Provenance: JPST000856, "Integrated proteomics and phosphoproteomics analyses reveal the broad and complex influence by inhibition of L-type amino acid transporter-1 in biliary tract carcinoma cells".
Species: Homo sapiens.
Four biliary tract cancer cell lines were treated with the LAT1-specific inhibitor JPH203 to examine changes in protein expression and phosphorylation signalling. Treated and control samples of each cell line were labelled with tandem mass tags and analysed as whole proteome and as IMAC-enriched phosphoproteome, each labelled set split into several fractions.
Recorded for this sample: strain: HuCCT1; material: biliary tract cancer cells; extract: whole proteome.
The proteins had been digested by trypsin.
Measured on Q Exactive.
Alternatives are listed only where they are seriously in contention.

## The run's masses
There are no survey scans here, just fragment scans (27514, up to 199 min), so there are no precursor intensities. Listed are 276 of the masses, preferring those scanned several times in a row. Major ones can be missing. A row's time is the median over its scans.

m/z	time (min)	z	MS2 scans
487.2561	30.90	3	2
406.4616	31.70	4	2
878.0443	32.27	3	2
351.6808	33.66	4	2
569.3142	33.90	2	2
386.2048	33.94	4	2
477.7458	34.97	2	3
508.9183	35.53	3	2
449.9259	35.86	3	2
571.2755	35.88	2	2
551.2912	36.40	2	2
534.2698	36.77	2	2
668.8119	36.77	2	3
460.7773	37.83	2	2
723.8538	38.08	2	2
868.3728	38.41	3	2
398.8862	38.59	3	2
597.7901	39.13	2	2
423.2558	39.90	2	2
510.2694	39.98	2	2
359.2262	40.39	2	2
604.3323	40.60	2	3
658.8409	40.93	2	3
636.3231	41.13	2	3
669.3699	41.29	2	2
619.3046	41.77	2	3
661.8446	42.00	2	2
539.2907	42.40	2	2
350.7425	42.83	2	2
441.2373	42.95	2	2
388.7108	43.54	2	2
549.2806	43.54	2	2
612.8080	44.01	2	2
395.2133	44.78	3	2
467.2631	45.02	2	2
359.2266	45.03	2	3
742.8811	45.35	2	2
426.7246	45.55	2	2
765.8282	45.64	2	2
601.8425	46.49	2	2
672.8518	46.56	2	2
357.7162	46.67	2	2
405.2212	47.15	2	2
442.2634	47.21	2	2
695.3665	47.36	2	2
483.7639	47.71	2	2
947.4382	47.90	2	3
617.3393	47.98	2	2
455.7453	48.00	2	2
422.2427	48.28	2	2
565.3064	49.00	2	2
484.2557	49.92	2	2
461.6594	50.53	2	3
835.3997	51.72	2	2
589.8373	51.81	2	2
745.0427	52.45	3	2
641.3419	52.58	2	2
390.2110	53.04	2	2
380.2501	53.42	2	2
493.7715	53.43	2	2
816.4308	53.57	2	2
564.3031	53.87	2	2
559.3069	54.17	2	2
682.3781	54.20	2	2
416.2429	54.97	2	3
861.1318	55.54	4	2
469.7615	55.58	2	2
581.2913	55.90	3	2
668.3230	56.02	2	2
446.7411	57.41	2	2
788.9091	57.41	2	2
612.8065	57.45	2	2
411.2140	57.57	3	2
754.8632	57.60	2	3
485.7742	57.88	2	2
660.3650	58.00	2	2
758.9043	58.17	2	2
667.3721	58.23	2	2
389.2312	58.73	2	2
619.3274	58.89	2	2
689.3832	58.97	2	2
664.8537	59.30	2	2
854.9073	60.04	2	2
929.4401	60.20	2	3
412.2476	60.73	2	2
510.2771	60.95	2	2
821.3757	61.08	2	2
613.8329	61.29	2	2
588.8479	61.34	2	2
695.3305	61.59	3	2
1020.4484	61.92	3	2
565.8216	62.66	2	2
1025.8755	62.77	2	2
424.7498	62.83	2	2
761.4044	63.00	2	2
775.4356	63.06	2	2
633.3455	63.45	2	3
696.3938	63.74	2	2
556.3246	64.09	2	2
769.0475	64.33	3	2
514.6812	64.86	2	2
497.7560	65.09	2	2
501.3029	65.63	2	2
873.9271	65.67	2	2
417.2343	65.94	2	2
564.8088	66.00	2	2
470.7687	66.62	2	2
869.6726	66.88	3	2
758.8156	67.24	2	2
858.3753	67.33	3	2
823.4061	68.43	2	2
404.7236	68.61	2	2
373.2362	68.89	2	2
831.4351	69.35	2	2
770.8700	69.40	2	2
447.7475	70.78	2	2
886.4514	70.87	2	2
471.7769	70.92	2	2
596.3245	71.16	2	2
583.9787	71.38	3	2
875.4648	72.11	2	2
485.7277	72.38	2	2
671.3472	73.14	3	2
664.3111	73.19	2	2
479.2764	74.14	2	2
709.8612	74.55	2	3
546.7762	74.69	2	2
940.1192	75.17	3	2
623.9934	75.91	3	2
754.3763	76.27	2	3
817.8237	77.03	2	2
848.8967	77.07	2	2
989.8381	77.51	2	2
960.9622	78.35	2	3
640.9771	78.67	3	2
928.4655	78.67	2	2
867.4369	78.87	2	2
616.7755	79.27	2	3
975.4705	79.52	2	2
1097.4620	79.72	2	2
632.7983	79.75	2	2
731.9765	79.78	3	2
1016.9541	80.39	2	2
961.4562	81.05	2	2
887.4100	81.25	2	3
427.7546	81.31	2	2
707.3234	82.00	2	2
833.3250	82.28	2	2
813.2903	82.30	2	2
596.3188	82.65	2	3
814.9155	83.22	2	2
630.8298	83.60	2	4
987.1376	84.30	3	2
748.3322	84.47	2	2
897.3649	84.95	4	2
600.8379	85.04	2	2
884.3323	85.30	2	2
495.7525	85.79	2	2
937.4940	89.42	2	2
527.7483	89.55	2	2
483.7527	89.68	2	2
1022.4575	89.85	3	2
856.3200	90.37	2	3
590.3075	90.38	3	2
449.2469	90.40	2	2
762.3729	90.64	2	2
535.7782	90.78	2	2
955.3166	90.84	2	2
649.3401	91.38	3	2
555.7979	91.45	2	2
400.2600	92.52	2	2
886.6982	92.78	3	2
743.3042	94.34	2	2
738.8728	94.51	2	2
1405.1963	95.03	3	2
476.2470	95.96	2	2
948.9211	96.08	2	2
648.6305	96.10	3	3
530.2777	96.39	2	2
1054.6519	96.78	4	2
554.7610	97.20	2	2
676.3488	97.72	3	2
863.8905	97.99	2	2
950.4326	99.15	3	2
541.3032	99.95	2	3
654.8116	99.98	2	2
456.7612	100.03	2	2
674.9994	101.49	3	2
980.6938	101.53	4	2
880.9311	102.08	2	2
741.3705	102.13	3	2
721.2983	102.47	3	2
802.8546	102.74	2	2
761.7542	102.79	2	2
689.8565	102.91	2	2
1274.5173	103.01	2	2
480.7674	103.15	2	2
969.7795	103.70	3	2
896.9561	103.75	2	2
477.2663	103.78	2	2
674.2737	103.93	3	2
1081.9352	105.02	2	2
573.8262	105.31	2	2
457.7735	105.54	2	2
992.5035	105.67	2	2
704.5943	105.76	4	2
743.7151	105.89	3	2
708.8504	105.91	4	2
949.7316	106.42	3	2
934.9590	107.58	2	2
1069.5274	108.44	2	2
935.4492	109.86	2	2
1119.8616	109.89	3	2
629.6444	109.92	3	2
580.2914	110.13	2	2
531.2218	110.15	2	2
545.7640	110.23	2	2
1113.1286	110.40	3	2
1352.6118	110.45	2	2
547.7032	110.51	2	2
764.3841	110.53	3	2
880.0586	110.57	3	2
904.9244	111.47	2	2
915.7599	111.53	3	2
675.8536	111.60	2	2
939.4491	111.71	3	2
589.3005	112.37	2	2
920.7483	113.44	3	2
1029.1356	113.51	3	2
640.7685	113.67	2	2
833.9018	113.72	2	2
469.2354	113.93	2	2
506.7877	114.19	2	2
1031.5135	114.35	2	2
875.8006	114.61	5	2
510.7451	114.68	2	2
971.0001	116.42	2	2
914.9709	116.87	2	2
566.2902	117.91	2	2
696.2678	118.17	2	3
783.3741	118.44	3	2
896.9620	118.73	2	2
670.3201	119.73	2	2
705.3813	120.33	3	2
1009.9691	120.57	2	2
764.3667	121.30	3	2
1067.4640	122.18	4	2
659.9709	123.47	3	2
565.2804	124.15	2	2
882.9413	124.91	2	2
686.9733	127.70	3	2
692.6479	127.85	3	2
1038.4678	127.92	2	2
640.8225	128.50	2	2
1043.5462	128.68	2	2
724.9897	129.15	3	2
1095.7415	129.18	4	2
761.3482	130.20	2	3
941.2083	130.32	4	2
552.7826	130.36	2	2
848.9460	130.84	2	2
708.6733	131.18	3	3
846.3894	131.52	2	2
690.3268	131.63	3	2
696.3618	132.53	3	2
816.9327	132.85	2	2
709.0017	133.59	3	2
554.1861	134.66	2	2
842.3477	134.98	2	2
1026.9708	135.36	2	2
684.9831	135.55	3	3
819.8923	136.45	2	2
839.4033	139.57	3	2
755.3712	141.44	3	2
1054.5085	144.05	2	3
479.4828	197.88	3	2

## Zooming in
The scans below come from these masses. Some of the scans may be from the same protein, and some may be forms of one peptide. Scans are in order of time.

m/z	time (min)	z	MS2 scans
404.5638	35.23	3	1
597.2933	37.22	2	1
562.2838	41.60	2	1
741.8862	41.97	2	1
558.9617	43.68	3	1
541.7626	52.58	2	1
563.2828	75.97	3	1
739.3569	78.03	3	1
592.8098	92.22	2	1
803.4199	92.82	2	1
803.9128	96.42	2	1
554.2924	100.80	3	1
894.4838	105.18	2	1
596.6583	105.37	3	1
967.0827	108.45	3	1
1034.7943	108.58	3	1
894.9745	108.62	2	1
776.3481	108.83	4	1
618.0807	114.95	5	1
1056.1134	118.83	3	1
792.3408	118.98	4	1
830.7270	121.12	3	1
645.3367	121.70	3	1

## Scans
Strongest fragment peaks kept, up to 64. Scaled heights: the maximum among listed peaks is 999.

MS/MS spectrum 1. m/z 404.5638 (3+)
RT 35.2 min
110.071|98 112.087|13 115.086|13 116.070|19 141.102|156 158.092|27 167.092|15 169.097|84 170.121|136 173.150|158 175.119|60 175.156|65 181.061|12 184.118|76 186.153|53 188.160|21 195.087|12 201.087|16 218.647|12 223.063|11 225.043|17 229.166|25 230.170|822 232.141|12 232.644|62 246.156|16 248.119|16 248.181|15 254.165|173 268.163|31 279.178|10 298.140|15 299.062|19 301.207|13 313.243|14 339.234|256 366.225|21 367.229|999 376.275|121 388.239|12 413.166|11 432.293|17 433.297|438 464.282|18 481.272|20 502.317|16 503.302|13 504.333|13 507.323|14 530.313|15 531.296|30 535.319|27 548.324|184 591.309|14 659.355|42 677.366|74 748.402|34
Assigned peaks: y1 = 376.275, y2 = 433.297, y3 = 548.324, y4 = 677.366, y5 = 748.402, b1 = 367.229, b1^2+ = 184.118, b2 = 464.282, b2^2+ = 232.644, b3 = 535.319, b3^2+ = 268.163, y3-H2O = 530.313, y3-NH3 = 531.296, y4-H2O = 659.355, a1 = 339.234, a3 = 507.323, PA-CO internal = 141.102, PA internal = 169.097, AE internal = 201.087, PAE internal = 298.140, PAEN(deam) internal = 413.166, immonium H = 110.071, whole tag = 230.170
Match: (tmt)-HPAEN(deam)GK(tmt)
Confidence: near certain, 99%
Protein: Beta-2-microglobulin (B2M, P61769)

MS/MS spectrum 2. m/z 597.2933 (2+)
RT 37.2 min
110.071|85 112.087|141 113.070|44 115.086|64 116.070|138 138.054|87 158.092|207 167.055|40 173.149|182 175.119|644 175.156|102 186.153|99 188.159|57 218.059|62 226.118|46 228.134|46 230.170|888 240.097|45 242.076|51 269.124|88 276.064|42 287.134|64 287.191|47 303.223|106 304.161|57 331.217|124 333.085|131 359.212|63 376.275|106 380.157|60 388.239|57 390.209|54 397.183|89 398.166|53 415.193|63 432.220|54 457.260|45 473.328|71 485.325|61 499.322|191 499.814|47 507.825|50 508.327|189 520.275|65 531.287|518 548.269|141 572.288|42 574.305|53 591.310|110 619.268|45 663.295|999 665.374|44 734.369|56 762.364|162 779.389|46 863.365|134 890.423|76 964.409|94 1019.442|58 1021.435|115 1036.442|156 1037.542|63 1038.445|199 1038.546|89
Assigned peaks: y1 = 175.119, y2 = 304.161, y3 = 432.220, y4 = 531.287, y7 = 863.365, b1 = 331.217, b2 = 388.239, b3 = 548.269, b4 = 663.295, b5 = 762.364, b6 = 890.423, y1-NH3 = 158.092, y2-NH3 = 287.134, y3-NH3 = 415.193, a1 = 303.223, a3 = 520.275, a5 = 734.369, GC(cam) internal = 218.059, VQ internal = 228.134, C(cam)D internal = 276.064, GC(cam)D internal = 333.085, immonium R-NH3 = 112.087, whole tag = 230.170
Match: (tmt)-TGC(cam)DVQER
Confidence: near certain, 99%
Protein: ATPase family gene 2 protein homolog B (AFG2B, Q9BVQ7)

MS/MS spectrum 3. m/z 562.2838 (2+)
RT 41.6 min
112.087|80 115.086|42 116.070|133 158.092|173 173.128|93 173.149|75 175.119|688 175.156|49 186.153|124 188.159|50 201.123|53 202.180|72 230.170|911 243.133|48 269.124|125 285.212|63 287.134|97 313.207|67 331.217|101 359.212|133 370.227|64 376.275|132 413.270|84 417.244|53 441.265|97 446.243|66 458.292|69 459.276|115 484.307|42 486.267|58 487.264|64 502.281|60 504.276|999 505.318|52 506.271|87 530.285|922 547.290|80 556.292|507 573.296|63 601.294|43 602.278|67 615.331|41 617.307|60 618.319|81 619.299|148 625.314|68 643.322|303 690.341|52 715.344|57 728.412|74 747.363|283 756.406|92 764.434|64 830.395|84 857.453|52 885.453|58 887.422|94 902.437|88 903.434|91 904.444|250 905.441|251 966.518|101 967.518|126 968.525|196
Assigned peaks: y1 = 175.119, y3 = 417.244, y4 = 504.276, y5 = 619.299, y6 = 690.341, y7 = 747.363, y1-NH3 = 158.092, y2-NH3 = 287.134, y4-H2O = 486.267, y5-H2O = 601.294, b2-CH4SO = 370.227, b3-CH4SO = 441.265, b4-CH4SO = 556.292, b4-H2O = 602.278, b5-CH4SO = 643.322, b6-CH4SO = 756.406, b7-CH4SO = 885.453, parent-CH4SO^2+ = 530.285, immonium R-NH3 = 112.087, whole tag = 230.170
Match: (tmt)-M(ox)GAN(deam)SLER
Confidence: near certain, 98%
Protein: Heterogeneous nuclear ribonucleoprotein M (HNRNPM, P52272)

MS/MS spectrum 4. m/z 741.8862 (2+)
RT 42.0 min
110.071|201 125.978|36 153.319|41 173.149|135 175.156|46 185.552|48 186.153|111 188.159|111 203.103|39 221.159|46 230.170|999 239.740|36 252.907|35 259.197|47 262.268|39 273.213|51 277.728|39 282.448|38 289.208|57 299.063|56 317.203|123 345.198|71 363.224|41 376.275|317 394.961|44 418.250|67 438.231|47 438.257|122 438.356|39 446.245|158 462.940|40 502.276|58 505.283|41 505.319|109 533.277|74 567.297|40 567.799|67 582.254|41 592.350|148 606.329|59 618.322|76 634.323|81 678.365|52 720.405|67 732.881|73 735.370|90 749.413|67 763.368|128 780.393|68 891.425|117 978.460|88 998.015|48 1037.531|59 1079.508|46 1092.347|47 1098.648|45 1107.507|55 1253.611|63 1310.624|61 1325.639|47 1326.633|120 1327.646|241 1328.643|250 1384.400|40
Assigned peaks: y1 = 376.275, y2 = 505.319, y3 = 592.350, y4 = 720.405, y7 = 1037.531, b1 = 317.203, b2 = 446.245, b3 = 533.277, b4 = 634.323, b5 = 763.368, b6 = 891.425, b7 = 978.460, b8 = 1107.507, a1 = 289.208, a2 = 418.250, a3 = 505.283, a4 = 606.329, a5 = 735.370, a8 = 1079.508, parent-H2O^2+ = 732.881, whole tag = 230.170
Match: (tmt)-SESTEQSEK(tmt)
Confidence: near certain, 99%
Protein: Atlastin-1 (ATL1, Q8WXF7)

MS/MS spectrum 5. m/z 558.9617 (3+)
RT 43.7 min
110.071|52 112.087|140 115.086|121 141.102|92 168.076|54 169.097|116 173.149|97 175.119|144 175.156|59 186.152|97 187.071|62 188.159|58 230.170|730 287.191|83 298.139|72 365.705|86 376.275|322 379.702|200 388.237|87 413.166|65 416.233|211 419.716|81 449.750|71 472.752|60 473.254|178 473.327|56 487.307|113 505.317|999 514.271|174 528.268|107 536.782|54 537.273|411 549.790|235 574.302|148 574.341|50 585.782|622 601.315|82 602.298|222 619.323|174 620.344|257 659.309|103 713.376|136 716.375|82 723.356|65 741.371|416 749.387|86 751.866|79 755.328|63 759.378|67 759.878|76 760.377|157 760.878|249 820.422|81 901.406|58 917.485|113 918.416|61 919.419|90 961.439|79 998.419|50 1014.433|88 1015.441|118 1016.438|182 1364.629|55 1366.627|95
Assigned peaks: y1 = 376.275, y2 = 505.317, y3 = 620.344, y4 = 749.387, y5 = 820.422, b1 = 287.191, b2 = 416.233, b3 = 473.254, b4 = 602.298, b5^2+ = 379.702, b8^2+ = 528.268, b9^2+ = 585.782, y2-H2O = 487.307, b5-NH3 = 741.371, b6-NH3^2+ = 419.716, a2 = 388.237, a4 = 574.302, PA-CO internal = 141.102, PA internal = 169.097, EG internal = 187.071, PAQ(deam) internal = 298.139, PAQ(deam)N(deam) internal = 413.166, immonium R-NH3 = 112.087, whole tag = 230.170
Match: (tmt)-GEGERPAQ(deam)N(deam)EK(tmt)
Confidence: near certain, 99%
Protein: Heterogeneous nuclear ribonucleoprotein M (HNRNPM, P52272)

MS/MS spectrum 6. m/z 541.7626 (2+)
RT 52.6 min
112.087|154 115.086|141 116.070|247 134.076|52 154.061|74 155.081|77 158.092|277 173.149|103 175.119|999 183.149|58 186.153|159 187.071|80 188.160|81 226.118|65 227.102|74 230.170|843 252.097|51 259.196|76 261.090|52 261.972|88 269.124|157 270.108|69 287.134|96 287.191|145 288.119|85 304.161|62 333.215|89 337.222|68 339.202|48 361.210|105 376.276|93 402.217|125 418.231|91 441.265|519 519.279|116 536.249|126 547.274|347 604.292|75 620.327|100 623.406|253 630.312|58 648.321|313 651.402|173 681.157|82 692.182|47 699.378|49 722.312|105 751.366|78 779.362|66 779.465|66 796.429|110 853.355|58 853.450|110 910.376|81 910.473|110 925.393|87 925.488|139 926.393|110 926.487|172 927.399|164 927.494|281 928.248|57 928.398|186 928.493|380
Assigned peaks: y1 = 175.119, y2 = 304.161, y4 = 536.249, y6 = 722.312, b1 = 361.210, b2 = 418.231, b3 = 547.274, b4 = 648.321, b5 = 779.362, y1-NH3 = 158.092, y2-NH3 = 287.134, b4-H2O = 630.312, a1 = 333.215, a3 = 519.279, a4 = 620.327, a5 = 751.366, GQ(deam)T-H2O internal = 270.108, GQ(deam)T internal = 288.119, immonium R-NH3 = 112.087, whole tag = 230.170
Match: (tmt)-MGQ(deam)TMER
Confidence: near certain, 99%
Protein: Heterogeneous nuclear ribonucleoprotein M (HNRNPM, P52272)

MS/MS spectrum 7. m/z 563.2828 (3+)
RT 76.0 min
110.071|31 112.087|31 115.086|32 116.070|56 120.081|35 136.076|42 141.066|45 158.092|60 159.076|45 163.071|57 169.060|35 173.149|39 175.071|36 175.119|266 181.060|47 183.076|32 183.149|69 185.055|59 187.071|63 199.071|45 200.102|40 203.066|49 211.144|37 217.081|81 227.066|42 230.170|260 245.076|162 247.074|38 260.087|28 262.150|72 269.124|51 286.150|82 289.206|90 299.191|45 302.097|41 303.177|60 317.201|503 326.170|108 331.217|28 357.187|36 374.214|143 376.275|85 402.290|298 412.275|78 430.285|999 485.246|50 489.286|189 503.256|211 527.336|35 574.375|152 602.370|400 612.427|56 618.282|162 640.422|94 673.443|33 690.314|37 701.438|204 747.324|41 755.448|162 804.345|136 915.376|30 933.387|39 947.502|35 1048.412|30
Assigned peaks: y1 = 175.119, y2 = 303.177, y3 = 374.214, y4 = 503.256, y5 = 618.282, y6 = 747.324, y7 = 804.345, y8 = 933.387, y9 = 1048.412, b1 = 317.201, b2 = 430.285, b3 = 527.336, b4 = 640.422, b5 = 755.448, y1-NH3 = 158.092, y2-NH3 = 286.150, y3-NH3 = 357.187, y4-H2O = 485.246, y8-H2O = 915.376, b2-H2O = 412.275, a1 = 289.206, a2 = 402.290, a4 = 612.427, EG-CO internal = 159.076, EG-H2O internal = 169.060, IP-CO internal = 183.149, EG internal = 187.071, AQ internal = 200.102, IP internal = 211.144, DE-CO internal = 217.081, DE-H2O internal = 227.066, DE internal = 245.076, DEG internal = 302.097, PLD internal = 326.170, immonium R-NH3 = 112.087, whole tag = 230.170
Match: (tmt)-SIPLDEGEDEAQR
Confidence: near certain, 99%
Protein: Cytoplasmic dynein 1 heavy chain 1 (DYNC1H1, Q14204)

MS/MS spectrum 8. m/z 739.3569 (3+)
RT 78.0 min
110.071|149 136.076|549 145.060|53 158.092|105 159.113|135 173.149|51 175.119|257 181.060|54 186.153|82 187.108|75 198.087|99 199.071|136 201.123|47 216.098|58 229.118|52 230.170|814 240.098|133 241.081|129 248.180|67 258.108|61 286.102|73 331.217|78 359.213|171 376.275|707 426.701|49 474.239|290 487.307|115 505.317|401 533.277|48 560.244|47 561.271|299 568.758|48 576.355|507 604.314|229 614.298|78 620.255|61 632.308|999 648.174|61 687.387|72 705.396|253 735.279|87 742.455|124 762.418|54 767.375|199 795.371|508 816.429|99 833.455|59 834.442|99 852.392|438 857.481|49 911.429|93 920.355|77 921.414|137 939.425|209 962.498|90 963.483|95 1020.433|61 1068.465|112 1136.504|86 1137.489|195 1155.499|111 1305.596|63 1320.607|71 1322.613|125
Assigned peaks: y1 = 376.275, y2 = 505.317, y3 = 576.355, y4 = 705.396, y5 = 833.455, y6 = 962.498, b1 = 359.213, b2 = 474.239, b3 = 561.271, b4 = 632.308, b5 = 795.371, b6 = 852.392, b7 = 939.425, b8 = 1068.465, b9 = 1155.499, y2-H2O = 487.307, y4-H2O = 687.387, y5-NH3 = 816.429, b4-H2O = 614.298, b7-H2O = 921.414, b9-H2O = 1137.489, a1 = 331.217, a3 = 533.277, a4 = 604.314, a5 = 767.375, a7 = 911.429, GS internal = 145.060, SV-CO internal = 159.113, SV internal = 187.108, VE-CO internal = 201.123, VE internal = 229.118, EQ-H2O internal = 240.098, EQ internal = 258.108, immonium Y = 136.076, whole tag = 230.170
Match: (tmt)-EDSAYGSQ(deam)SVEQEAEK(tmt)
Confidence: near certain, 98%
Protein: Nuclear factor NF-kappa-B p100 subunit (NFKB2, Q00653)

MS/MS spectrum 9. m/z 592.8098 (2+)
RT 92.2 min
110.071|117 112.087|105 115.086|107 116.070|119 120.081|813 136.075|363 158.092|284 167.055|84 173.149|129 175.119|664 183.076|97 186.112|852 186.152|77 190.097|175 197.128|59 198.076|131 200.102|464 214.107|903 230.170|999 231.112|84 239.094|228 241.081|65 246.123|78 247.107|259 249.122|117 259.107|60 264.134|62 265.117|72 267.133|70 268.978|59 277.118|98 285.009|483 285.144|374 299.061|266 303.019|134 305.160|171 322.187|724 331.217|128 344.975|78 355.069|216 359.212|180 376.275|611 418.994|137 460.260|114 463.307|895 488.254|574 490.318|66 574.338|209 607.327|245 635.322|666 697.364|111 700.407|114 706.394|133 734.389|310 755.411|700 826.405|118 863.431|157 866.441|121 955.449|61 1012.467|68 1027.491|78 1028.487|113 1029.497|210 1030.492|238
Assigned peaks: y1 = 175.119, y2 = 322.187, y5 = 697.364, y6 = 826.405, b1 = 359.212, b2 = 488.254, b3 = 635.322, b4 = 734.389, b5 = 863.431, y1-NH3 = 158.092, y2-NH3 = 305.160, a1 = 331.217, a2 = 460.260, a3 = 607.327, a4 = 706.394, immonium R-NH3 = 112.087, immonium F = 120.081, whole tag = 230.170
Match: (tmt)-EQ(deam)FVEFR
Confidence: near certain, 99%
Protein: Calumenin (CALU, O43852)

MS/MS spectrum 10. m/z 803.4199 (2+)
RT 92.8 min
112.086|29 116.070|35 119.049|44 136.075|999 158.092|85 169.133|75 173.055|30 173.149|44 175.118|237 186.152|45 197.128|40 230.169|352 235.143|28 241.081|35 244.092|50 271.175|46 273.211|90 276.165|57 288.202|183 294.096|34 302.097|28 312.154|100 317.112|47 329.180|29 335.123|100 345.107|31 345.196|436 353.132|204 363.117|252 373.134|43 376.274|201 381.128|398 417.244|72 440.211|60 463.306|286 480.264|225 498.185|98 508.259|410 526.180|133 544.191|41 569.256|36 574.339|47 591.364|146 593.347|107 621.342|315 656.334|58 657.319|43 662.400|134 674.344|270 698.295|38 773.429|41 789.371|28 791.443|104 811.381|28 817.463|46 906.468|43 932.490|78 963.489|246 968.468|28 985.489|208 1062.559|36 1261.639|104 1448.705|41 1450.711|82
Assigned peaks: y1 = 175.118, y2 = 288.202, y3 = 417.244, y5 = 674.344, y6 = 789.371, y8 = 985.489, y10 = 1261.639, b1 = 345.196, b2 = 508.259, b3 = 621.342, b5 = 817.463, b6 = 932.490, y1-NH3 = 158.092, y2-NH3 = 271.175, y5-H2O = 656.334, y5-NH3 = 657.319, y8-NH3 = 968.468, a2 = 480.264, a3 = 593.347, PV-CO internal = 169.133, PV internal = 197.128, DQ internal = 244.092, PVD internal = 312.154, DQE internal = 373.134, PVDQ internal = 440.211, PVDQE internal = 569.256, PVDQEE internal = 698.295, immonium R-NH3 = 112.086, immonium Y = 136.075, whole tag = 230.169
Match: (tmt)-DYIPVDQEELR
Confidence: near certain, 99%
Protein: Cytoplasmic dynein 1 heavy chain 1 (DYNC1H1, Q14204)

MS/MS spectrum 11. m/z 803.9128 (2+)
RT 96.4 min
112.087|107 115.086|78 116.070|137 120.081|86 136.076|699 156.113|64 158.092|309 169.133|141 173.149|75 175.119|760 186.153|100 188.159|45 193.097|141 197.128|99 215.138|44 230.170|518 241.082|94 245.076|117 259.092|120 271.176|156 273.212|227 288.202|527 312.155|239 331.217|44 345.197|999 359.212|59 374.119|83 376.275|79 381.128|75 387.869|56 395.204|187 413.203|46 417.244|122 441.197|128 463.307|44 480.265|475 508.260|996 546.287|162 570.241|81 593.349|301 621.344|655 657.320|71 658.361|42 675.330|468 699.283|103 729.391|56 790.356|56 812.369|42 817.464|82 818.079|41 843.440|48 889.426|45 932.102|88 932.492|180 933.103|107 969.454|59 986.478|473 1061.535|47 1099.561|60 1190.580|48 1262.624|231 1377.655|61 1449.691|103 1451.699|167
Against scan 10, the neutral mass is about 0.99 Da heavier. The peaks in common include that scan's b1, b2, b3, b5, b6, y1, y2 and y3. Shifted by that mass: scan 10's y5 to 675.330, y6 to 790.356, y8 to 986.478, y10 to 1262.624.
Assigned peaks: y1 = 175.119, y2 = 288.202, y3 = 417.244, y4 = 546.287, y5 = 675.330, y6 = 790.356, y7 = 889.426, y8 = 986.478, y9 = 1099.561, y10 = 1262.624, b1 = 345.197, b2 = 508.260, b3 = 621.344, b5 = 817.464, b6 = 932.492, b7 = 1061.535, b8 = 1190.580, y1-NH3 = 158.092, y2-NH3 = 271.176, y5-H2O = 657.320, y8-NH3 = 969.454, a2 = 480.265, a3 = 593.349, PV-CO internal = 169.133, PV internal = 197.128, Q(deam)E-H2O internal = 241.082, DQ(deam) internal = 245.076, Q(deam)E internal = 259.092, PVD internal = 312.155, DQ(deam)E internal = 374.119, PVDQ(deam) internal = 441.197, PVDQ(deam)E internal = 570.241, PVDQ(deam)EE internal = 699.283, immonium R-NH3 = 112.087, immonium Y = 136.076, whole tag = 230.170
Match: (tmt)-DYIPVDQ(deam)EELR
Confidence: near certain, 99%
Protein: Cytoplasmic dynein 1 heavy chain 1 (DYNC1H1, Q14204)

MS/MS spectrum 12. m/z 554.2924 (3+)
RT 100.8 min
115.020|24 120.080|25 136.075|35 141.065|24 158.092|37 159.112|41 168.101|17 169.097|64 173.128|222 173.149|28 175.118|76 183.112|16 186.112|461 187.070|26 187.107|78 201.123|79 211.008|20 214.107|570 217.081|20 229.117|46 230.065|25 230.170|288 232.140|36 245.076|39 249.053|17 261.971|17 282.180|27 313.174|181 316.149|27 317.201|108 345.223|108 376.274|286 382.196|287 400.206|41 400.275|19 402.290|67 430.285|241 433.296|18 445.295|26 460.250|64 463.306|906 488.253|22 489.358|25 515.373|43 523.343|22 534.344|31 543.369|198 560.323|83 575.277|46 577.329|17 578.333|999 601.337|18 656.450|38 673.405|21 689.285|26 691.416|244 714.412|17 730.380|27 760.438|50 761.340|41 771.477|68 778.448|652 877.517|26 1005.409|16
Assigned peaks: y1 = 175.118, y2 = 232.140, y3 = 345.223, y4 = 460.250, y5 = 575.277, y7 = 761.340, y9 = 1005.409, b1 = 317.201, b2 = 430.285, b3 = 543.369, b4 = 656.450, b5 = 771.477, y1-NH3 = 158.092, a2 = 402.290, a3 = 515.373, whole tag = 230.170
Match: (tmt)-SLIIDEGEDDLGR
Confidence: near certain, 99%
Protein: Copper chaperone for superoxide dismutase (CCS, O14618)

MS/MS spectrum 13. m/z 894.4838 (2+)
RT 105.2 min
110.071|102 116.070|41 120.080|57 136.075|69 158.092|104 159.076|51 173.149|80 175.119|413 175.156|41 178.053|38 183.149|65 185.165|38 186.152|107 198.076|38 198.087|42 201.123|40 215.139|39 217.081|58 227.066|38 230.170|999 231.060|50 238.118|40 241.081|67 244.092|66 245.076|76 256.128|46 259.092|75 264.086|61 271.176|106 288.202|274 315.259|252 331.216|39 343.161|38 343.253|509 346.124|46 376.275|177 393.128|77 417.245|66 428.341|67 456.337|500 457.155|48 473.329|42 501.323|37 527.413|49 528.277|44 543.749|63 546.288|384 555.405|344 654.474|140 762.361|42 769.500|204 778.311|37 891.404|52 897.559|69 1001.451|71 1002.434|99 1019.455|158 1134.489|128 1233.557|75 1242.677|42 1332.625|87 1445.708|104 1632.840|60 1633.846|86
Assigned peaks: y1 = 175.119, y2 = 288.202, y3 = 417.245, y4 = 546.288, y6 = 762.361, y7 = 891.404, y8 = 1019.455, y9 = 1134.489, y10 = 1233.557, y11 = 1332.625, y12 = 1445.708, b1 = 343.253, b2 = 456.337, b3 = 555.405, b4 = 654.474, b5 = 769.500, b6 = 897.559, b9 = 1242.677, y1-NH3 = 158.092, y2-NH3 = 271.176, y4-H2O = 528.277, y8-H2O = 1001.451, y8-NH3 = 1002.434, a1 = 315.259, a2 = 428.341, a3 = 527.413, TD internal = 217.081, DE-H2O internal = 227.066, EE-H2O internal = 241.081, DQ internal = 244.092, DE internal = 245.076, EE internal = 259.092, VDQ internal = 343.161, ETD internal = 346.124, whole tag = 230.170
Match: (tmt)-LLVVDQETDEELR
Confidence: near certain, 99%
Protein: Na(+)/H(+) exchange regulatory cofactor NHE-RF2 (NHERF2, Q15599)

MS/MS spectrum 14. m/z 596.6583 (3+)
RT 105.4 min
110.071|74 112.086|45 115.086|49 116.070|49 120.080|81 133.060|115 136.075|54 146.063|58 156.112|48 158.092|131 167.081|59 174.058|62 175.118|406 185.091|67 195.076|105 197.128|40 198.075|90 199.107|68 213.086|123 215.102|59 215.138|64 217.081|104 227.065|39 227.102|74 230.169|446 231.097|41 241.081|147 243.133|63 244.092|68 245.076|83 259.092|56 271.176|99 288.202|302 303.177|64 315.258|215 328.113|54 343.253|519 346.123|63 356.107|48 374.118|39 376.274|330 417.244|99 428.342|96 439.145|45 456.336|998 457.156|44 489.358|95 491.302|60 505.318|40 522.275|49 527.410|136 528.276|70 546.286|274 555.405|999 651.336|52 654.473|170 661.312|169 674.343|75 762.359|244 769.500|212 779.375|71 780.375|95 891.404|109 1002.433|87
Same neutral mass as scan 13, in a different charge state and at about the same time. The peaks in common include that scan's b4, b5, y1, y2, y3, y4, y6 and y7.
Assigned peaks: y1 = 175.118, y2 = 288.202, y3 = 417.244, y4 = 546.286, y5 = 661.312, y6 = 762.359, y7 = 891.404, b1 = 343.253, b2 = 456.336, b3 = 555.405, b4 = 654.473, b5 = 769.500, y1-NH3 = 158.092, y2-NH3 = 271.176, y4-H2O = 528.276, y8-NH3 = 1002.433, a1 = 315.258, a2 = 428.342, a3 = 527.410, ET-H2O internal = 213.086, VD internal = 215.102, EL-CO internal = 215.138, TD internal = 217.081, DE-H2O internal = 227.065, ET internal = 231.097, EE-H2O internal = 241.081, EL internal = 243.133, DQ internal = 244.092, DE internal = 245.076, EE internal = 259.092, ETD-H2O internal = 328.113, ETD internal = 346.123, DEE-H2O internal = 356.107, DEE internal = 374.118, immonium R-NH3 = 112.086, whole tag = 230.169
Match: (tmt)-LLVVDQETDEELR
Confidence: near certain, 99%
Protein: Na(+)/H(+) exchange regulatory cofactor NHE-RF2 (NHERF2, Q15599)

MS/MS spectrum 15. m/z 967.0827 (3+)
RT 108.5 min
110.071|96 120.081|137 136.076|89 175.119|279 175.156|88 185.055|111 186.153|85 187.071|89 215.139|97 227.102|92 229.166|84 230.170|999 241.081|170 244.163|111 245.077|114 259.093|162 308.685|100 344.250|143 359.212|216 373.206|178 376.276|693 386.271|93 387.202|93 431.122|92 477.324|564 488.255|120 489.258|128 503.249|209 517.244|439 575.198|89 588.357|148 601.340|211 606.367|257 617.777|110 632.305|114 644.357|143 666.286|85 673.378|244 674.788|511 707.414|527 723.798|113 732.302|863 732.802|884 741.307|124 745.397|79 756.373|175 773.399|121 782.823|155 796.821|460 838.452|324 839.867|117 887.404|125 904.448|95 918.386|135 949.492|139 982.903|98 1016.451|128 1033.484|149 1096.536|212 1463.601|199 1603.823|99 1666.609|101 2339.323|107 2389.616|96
Assigned peaks: y1 = 376.276, y2 = 477.324, y3 = 606.367, y4 = 707.414, y5 = 838.452, y7 = 1096.536, b1 = 386.271, b3 = 644.357, b4 = 773.399, b4^2+ = 387.202, b6 = 1033.484, b6^2+ = 517.244, y3-H2O = 588.357, y6-H2O = 949.492, b4-NH3 = 756.373, b6-NH3 = 1016.451, b9-H3PO4^2+ = 674.788, b10-H3PO4 = 1463.601, b10-H3PO4^2+ = 732.302, b11-H3PO4^2+ = 796.821, EE-H2O internal = 241.081, DE internal = 245.077, EE internal = 259.093, whole tag = 230.170, b10-H3PO4^2+ 13C = 732.802
Match: (tmt)-REEEMEMS(ph)DDEIEEMTETK(tmt)
Confidence: near certain, 99%
Protein: Ecto-NOX disulfide-thiol exchanger 2 (ENOX2, Q16206)

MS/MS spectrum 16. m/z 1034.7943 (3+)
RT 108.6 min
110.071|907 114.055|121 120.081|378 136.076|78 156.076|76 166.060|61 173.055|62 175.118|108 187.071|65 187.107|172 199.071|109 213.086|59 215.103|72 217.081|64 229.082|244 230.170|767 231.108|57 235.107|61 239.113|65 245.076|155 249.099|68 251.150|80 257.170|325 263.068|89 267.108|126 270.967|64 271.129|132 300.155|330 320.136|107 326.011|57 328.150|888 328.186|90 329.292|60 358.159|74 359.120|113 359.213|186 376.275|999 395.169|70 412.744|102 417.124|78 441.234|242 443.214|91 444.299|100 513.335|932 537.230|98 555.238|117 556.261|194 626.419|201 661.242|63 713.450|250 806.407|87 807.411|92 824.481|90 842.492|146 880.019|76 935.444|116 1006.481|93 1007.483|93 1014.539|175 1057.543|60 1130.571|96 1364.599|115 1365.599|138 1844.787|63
Assigned peaks: y1 = 376.275, y2 = 513.335, y2^2+ = 257.170, y3 = 626.419, y4 = 713.450, y5 = 842.492, y7 = 1014.539, b1 = 114.055, b2 = 229.082, b3 = 328.150, b4 = 441.234, b5 = 556.261, b7 = 806.407, b8 = 935.444, b9 = 1006.481, b13 = 1364.599, y5-H2O = 824.481, y5-H2O^2+ = 412.744, a3 = 300.155, DG internal = 173.055, GE internal = 187.071, DV-CO internal = 187.107, ES-H2O internal = 199.071, DV internal = 215.103, ES internal = 217.081, HE-CO internal = 239.113, ED internal = 245.076, HE-H2O internal = 249.099, LH internal = 251.150, M(ox)D internal = 263.068, HE internal = 267.108, DVL internal = 328.186, GGED internal = 359.120, HEAG internal = 395.169, DEDG internal = 417.124, DVLD internal = 443.214, immonium H = 110.071, immonium F = 120.081, whole tag = 230.170, b9 13C = 1007.483, b13 13C = 1365.599
Match: (ac)-ADVLDLHEAGGEDFAM(ox)DEDGDESIHK(tmt)
Confidence: near certain, 99%
Protein: RNA-binding protein 8A (RBM8A, Q9Y5S9)

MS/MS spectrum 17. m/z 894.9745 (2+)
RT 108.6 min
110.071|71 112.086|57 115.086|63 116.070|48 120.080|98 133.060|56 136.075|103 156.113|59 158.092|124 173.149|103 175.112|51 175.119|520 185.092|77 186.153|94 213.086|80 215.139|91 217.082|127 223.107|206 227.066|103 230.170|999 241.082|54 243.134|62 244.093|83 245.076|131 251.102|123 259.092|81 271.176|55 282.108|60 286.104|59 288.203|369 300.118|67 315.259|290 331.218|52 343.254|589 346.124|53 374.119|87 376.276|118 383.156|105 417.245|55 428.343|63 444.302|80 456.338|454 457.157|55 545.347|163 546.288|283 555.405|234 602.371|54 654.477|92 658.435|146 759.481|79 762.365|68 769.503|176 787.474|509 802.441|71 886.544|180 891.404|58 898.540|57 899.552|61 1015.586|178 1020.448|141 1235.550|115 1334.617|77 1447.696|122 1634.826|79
Against scan 14, this peptide measures about 0.98 Da heavier. The peaks in common include that scan's b4, b5, y1, y2, y3, y4, y6 and y7.
Assigned peaks: y1 = 175.119, y2 = 288.203, y3 = 417.245, y4 = 546.288, y6 = 762.365, y7 = 891.404, y8 = 1020.448, b1 = 343.254, b2 = 456.338, b3 = 555.405, b4 = 654.477, b5 = 769.503, b6 = 898.540, y1-NH3 = 158.092, y2-NH3 = 271.176, a1 = 315.259, a2 = 428.343, ETD internal = 346.124, DQ(deam)E internal = 374.119, immonium R-NH3 = 112.086, whole tag = 230.170, b6 13C = 899.552
Match: (tmt)-LLVVDQ(deam)ETDEELR
Confidence: near certain, 99%
Protein: Na(+)/H(+) exchange regulatory cofactor NHE-RF2 (NHERF2, Q15599)

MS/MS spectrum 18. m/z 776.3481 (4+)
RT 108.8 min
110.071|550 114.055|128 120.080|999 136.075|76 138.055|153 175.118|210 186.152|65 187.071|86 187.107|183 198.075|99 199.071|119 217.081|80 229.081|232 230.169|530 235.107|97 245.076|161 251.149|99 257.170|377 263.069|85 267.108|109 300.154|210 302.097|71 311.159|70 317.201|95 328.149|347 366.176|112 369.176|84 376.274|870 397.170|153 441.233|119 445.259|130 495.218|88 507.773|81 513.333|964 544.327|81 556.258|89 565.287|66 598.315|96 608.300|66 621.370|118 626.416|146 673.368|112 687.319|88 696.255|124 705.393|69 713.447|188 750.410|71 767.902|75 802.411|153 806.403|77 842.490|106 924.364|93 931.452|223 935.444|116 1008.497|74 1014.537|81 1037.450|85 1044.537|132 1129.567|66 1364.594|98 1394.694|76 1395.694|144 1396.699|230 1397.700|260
Same neutral mass as scan 16, in a different charge state and at about the same time. Shared peaks include scan 16's b13, y1, y2, y2^2+, y3, y4, y5 and y7.
Assigned peaks: y1 = 376.274, y2 = 513.333, y2^2+ = 257.170, y3 = 626.416, y4 = 713.447, y5 = 842.490, y7 = 1014.537, y7^2+ = 507.773, y8 = 1129.567, y8^2+ = 565.287, y10^2+ = 687.319, b1 = 114.055, b2 = 229.081, b3 = 328.149, b4 = 441.233, b5 = 556.258, b7 = 806.403, b8 = 935.444, b13 = 1364.594, a3 = 300.154, GE internal = 187.071, ES-H2O internal = 199.071, ES internal = 217.081, ED internal = 245.076, LH internal = 251.149, M(ox)D internal = 263.069, HE internal = 267.108, GED internal = 302.097, DLH internal = 366.176, DLHE internal = 495.218, immonium H = 110.071, immonium F = 120.080, whole tag = 230.169
Match: (ac)-ADVLDLHEAGGEDFAM(ox)DEDGDESIHK(tmt)
Confidence: near certain, 99%
Protein: RNA-binding protein 8A (RBM8A, Q9Y5S9)
Likely interfering peptide: (tmt)-SQVEEELFSVR, charge 2, m/z 776.41; its peaks: y1 = 175.118, b2 = 445.259, b3 = 544.327, y5 = 621.370, b4 = 673.368, y6 = 750.410, b5 = 802.411, b6 = 931.452, y8 = 1008.497, b7 = 1044.537

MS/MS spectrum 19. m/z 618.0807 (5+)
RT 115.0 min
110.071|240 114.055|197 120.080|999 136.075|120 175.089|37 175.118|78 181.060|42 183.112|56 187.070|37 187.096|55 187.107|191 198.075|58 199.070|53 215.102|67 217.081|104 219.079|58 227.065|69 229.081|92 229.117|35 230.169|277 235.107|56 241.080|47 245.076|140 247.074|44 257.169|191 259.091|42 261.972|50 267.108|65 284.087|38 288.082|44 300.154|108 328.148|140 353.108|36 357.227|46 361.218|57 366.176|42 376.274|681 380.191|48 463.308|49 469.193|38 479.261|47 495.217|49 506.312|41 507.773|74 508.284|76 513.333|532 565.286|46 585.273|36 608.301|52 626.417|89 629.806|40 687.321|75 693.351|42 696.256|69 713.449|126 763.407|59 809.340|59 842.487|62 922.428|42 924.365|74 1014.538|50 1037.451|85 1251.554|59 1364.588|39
Relative to scan 16, this peptide measures about 15.99 Da lighter. Recurring here: that scan's b13, y1, y2, y2^2+, y3, y4, y5 and y7.
Assigned peaks: y1 = 376.274, y2 = 513.333, y2^2+ = 257.169, y3 = 626.417, y4 = 713.449, y4^2+ = 357.227, y5 = 842.487, y6^2+ = 479.261, y7 = 1014.538, y7^2+ = 507.773, y8^2+ = 565.286, y9^2+ = 629.806, y10^2+ = 687.321, b1 = 114.055, b2 = 229.081, b3 = 328.148, b13 = 1364.588, a3 = 300.154, GE internal = 187.070, DV-CO internal = 187.107, ES-H2O internal = 199.070, DV internal = 215.102, ES internal = 217.081, MD-CO internal = 219.079, ED-H2O internal = 227.065, LD internal = 229.117, ED internal = 245.076, MD internal = 247.074, HE internal = 267.108, DGD internal = 288.082, DLH internal = 366.176, LHE internal = 380.191, DLHE internal = 495.217, immonium H = 110.071, immonium F = 120.080, whole tag = 230.169
Match: (ac)-ADVLDLHEAGGEDFAMDEDGDESIHK(tmt)
Confidence: near certain, 99%
Protein: RNA-binding protein 8A (RBM8A, Q9Y5S9)

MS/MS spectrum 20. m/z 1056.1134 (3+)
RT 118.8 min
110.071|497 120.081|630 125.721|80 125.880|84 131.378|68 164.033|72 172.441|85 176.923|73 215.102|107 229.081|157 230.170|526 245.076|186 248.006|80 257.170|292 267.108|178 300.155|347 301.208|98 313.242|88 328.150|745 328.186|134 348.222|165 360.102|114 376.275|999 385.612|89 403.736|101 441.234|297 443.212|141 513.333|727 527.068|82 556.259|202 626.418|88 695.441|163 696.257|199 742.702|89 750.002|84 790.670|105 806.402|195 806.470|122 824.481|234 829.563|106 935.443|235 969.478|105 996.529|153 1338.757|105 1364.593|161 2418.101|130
Compared with scan 19, the neutral mass is about 79.95 Da heavier. Recurring here: that scan's b2, b3, b13, y1, y2, y2^2+ and y3.
Assigned peaks: y1 = 376.275, y2 = 513.333, y2^2+ = 257.170, y3 = 626.418, b2 = 229.081, b3 = 328.150, b4 = 441.234, b5 = 556.259, b7 = 806.402, b8 = 935.443, b13 = 1364.593, y4-H3PO4 = 695.441, y4-H3PO4^2+ = 348.222, y5-H3PO4 = 824.481, y7-H3PO4 = 996.529, a3 = 300.155, DV internal = 215.102, ED internal = 245.076, HE internal = 267.108, DVL internal = 328.186, DED internal = 360.102, DVLD internal = 443.212, immonium H = 110.071, immonium F = 120.081, whole tag = 230.170
Match: (ac)-ADVLDLHEAGGEDFAMDEDGDES(ph)IHK(tmt)
Confidence: near certain, 99%
Protein: RNA-binding protein 8A (RBM8A, Q9Y5S9)

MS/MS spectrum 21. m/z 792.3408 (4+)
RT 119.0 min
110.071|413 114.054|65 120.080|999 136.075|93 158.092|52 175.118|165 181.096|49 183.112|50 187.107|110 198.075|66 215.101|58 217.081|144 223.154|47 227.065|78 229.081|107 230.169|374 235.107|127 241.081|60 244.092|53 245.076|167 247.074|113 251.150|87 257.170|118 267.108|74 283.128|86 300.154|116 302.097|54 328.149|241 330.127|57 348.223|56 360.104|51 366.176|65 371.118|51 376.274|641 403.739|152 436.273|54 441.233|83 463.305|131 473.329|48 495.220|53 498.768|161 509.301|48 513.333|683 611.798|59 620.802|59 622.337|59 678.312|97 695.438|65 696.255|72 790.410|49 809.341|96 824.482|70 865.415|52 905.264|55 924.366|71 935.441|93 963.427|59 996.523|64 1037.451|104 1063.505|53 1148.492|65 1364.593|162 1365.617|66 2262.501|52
Same neutral mass as scan 20, in a different charge state and at about the same time. The peaks in common include scan 20's b2, b3, b4, b8, b13, y1, y2 and y2^2+.
Assigned peaks: y1 = 376.274, y2 = 513.333, y2^2+ = 257.170, b1 = 114.054, b2 = 229.081, b3 = 328.149, b4 = 441.233, b8 = 935.441, b10 = 1063.505, b13 = 1364.593, y4-H3PO4 = 695.438, y4-H3PO4^2+ = 348.223, y5-H3PO4 = 824.482, y7-H3PO4 = 996.523, y7-H3PO4^2+ = 498.768, y9-H3PO4^2+ = 620.802, y10-H3PO4^2+ = 678.312, a3 = 300.154, DV-CO internal = 187.107, DV internal = 215.101, ED-CO internal = 217.081, LH-CO internal = 223.154, ED-H2O internal = 227.065, GGE internal = 244.092, ED internal = 245.076, MD internal = 247.074, LH internal = 251.150, HE internal = 267.108, GED internal = 302.097, DED internal = 360.104, DLH internal = 366.176, DLHE internal = 495.220, immonium H = 110.071, immonium F = 120.080, whole tag = 230.169
Match: (ac)-ADVLDLHEAGGEDFAMDEDGDES(ph)IHK(tmt)
Confidence: near certain, 99%
Protein: RNA-binding protein 8A (RBM8A, Q9Y5S9)

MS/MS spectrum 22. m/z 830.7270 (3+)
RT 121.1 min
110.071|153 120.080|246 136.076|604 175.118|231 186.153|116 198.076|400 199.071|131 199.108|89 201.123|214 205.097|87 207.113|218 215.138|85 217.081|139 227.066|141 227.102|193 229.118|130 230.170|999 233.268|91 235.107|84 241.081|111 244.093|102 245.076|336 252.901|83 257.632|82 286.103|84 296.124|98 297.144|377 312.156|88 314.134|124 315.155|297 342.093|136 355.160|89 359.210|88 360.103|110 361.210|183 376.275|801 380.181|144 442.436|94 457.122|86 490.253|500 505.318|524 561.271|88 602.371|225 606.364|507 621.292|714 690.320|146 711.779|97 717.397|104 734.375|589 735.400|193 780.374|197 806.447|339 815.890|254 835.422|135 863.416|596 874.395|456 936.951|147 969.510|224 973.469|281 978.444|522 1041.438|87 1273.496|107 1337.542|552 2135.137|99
Assigned peaks: y1 = 376.275, y2 = 505.318, y3 = 606.364, y4 = 735.400, y5 = 806.447, y6 = 969.510, b1 = 361.210, b2 = 490.253, b3 = 621.292, b4 = 734.375, b5 = 863.416, b6 = 978.444, b9 = 1337.542, y4-H2O = 717.397, a5 = 835.422, DL-CO internal = 201.123, AY-CO internal = 207.113, ED-CO internal = 217.081, ED-H2O internal = 227.066, DL internal = 229.118, AY internal = 235.107, ED internal = 245.076, DED-H2O internal = 342.093, DED internal = 360.103, immonium Y = 136.076, whole tag = 230.170
Match: (tmt)-MQ(deam)MLEDEDDLAYAETEK(tmt)
Confidence: near certain, 99%
Protein: Cytoplasmic dynein 1 heavy chain 1 (DYNC1H1, Q14204)

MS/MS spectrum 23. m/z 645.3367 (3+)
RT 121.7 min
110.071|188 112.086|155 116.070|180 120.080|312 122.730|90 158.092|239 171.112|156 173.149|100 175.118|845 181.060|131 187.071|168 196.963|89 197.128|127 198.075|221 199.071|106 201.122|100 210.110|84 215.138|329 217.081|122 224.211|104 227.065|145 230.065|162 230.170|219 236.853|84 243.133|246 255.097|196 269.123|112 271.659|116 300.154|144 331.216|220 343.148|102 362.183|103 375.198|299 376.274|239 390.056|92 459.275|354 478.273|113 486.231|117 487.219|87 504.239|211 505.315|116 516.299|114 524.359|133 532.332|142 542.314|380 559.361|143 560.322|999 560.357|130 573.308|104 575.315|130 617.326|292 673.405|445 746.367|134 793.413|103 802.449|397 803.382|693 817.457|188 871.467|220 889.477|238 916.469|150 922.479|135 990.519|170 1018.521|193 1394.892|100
Assigned peaks: y1 = 175.118, y3 = 375.198, y4 = 504.239, y5 = 617.326, y6 = 746.367, y7 = 803.382, y8 = 916.469, b1 = 331.216, b2 = 459.275, b3 = 560.322, b4 = 673.405, b5 = 802.449, b6 = 889.477, b7 = 1018.521, y1-NH3 = 158.092, y4-H2O = 486.231, b3-H2O = 542.314, b6-H2O = 871.467, a3 = 532.332, LG internal = 171.112, GE internal = 187.071, TL-H2O internal = 197.128, ES-H2O internal = 199.071, TL internal = 215.138, ES internal = 217.081, LE internal = 243.133, ELG internal = 300.154, immonium R-NH3 = 112.086, whole tag = 230.170
Match: (tmt)-TQTLESELGELEAER
Confidence: near certain, 99%
Protein: Protein Daple (CCDC88C, Q9P219)

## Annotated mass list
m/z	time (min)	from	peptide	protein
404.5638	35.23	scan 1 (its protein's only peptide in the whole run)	(tmt)-HPAEN(deam)GK(tmt)	B2M (rests on one peptide)
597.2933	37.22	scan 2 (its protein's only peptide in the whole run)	(tmt)-TGC(cam)DVQER	AFG2B (rests on one peptide)
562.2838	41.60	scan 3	(tmt)-M(ox)GAN(deam)SLER	HNRNPM
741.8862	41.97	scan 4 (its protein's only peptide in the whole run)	(tmt)-SESTEQSEK(tmt)	ATL1 (rests on one peptide)
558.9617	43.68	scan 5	(tmt)-GEGERPAQ(deam)N(deam)EK(tmt)	HNRNPM
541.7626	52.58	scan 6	(tmt)-MGQ(deam)TMER	HNRNPM
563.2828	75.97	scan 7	(tmt)-SIPLDEGEDEAQR	DYNC1H1
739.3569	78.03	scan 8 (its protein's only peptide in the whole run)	(tmt)-EDSAYGSQ(deam)SVEQEAEK(tmt)	NFKB2 (rests on one peptide)
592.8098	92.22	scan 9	(tmt)-EQ(deam)FVEFR	CALU
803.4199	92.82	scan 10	(tmt)-DYIPVDQEELR	DYNC1H1
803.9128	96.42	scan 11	(tmt)-DYIPVDQ(deam)EELR	DYNC1H1
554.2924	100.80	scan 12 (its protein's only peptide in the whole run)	(tmt)-SLIIDEGEDDLGR	CCS (rests on one peptide)
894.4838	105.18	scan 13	(tmt)-LLVVDQETDEELR	NHERF2
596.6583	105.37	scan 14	(tmt)-LLVVDQETDEELR	NHERF2
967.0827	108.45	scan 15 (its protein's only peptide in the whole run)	(tmt)-REEEMEMS(ph)DDEIEEMTETK(tmt)	ENOX2 (rests on one peptide)
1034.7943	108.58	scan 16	(ac)-ADVLDLHEAGGEDFAM(ox)DEDGDESIHK(tmt)	RBM8A
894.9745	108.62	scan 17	(tmt)-LLVVDQ(deam)ETDEELR	NHERF2
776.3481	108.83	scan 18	(ac)-ADVLDLHEAGGEDFAM(ox)DEDGDESIHK(tmt)	RBM8A
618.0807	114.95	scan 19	(ac)-ADVLDLHEAGGEDFAMDEDGDESIHK(tmt)	RBM8A
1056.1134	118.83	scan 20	(ac)-ADVLDLHEAGGEDFAMDEDGDES(ph)IHK(tmt)	RBM8A
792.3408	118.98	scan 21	(ac)-ADVLDLHEAGGEDFAMDEDGDES(ph)IHK(tmt)	RBM8A
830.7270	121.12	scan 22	(tmt)-MQ(deam)MLEDEDDLAYAETEK(tmt)	DYNC1H1
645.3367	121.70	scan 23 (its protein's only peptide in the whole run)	(tmt)-TQTLESELGELEAER	CCDC88C (rests on one peptide)

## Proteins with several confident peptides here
- Scans 3, 5 and 6: 3 peptides of Heterogeneous nuclear ribonucleoprotein M (HNRNPM, P52272). These scans cover residues 38-48, 472-478 and 571-578 of its 730 residues.
- Scans 7, 10, 11 and 22: 3 peptides of Cytoplasmic dynein 1 heavy chain 1 (DYNC1H1, Q14204). These scans cover residues 2384-2396, 2880-2890 and 4346-4362 of its 4646 residues.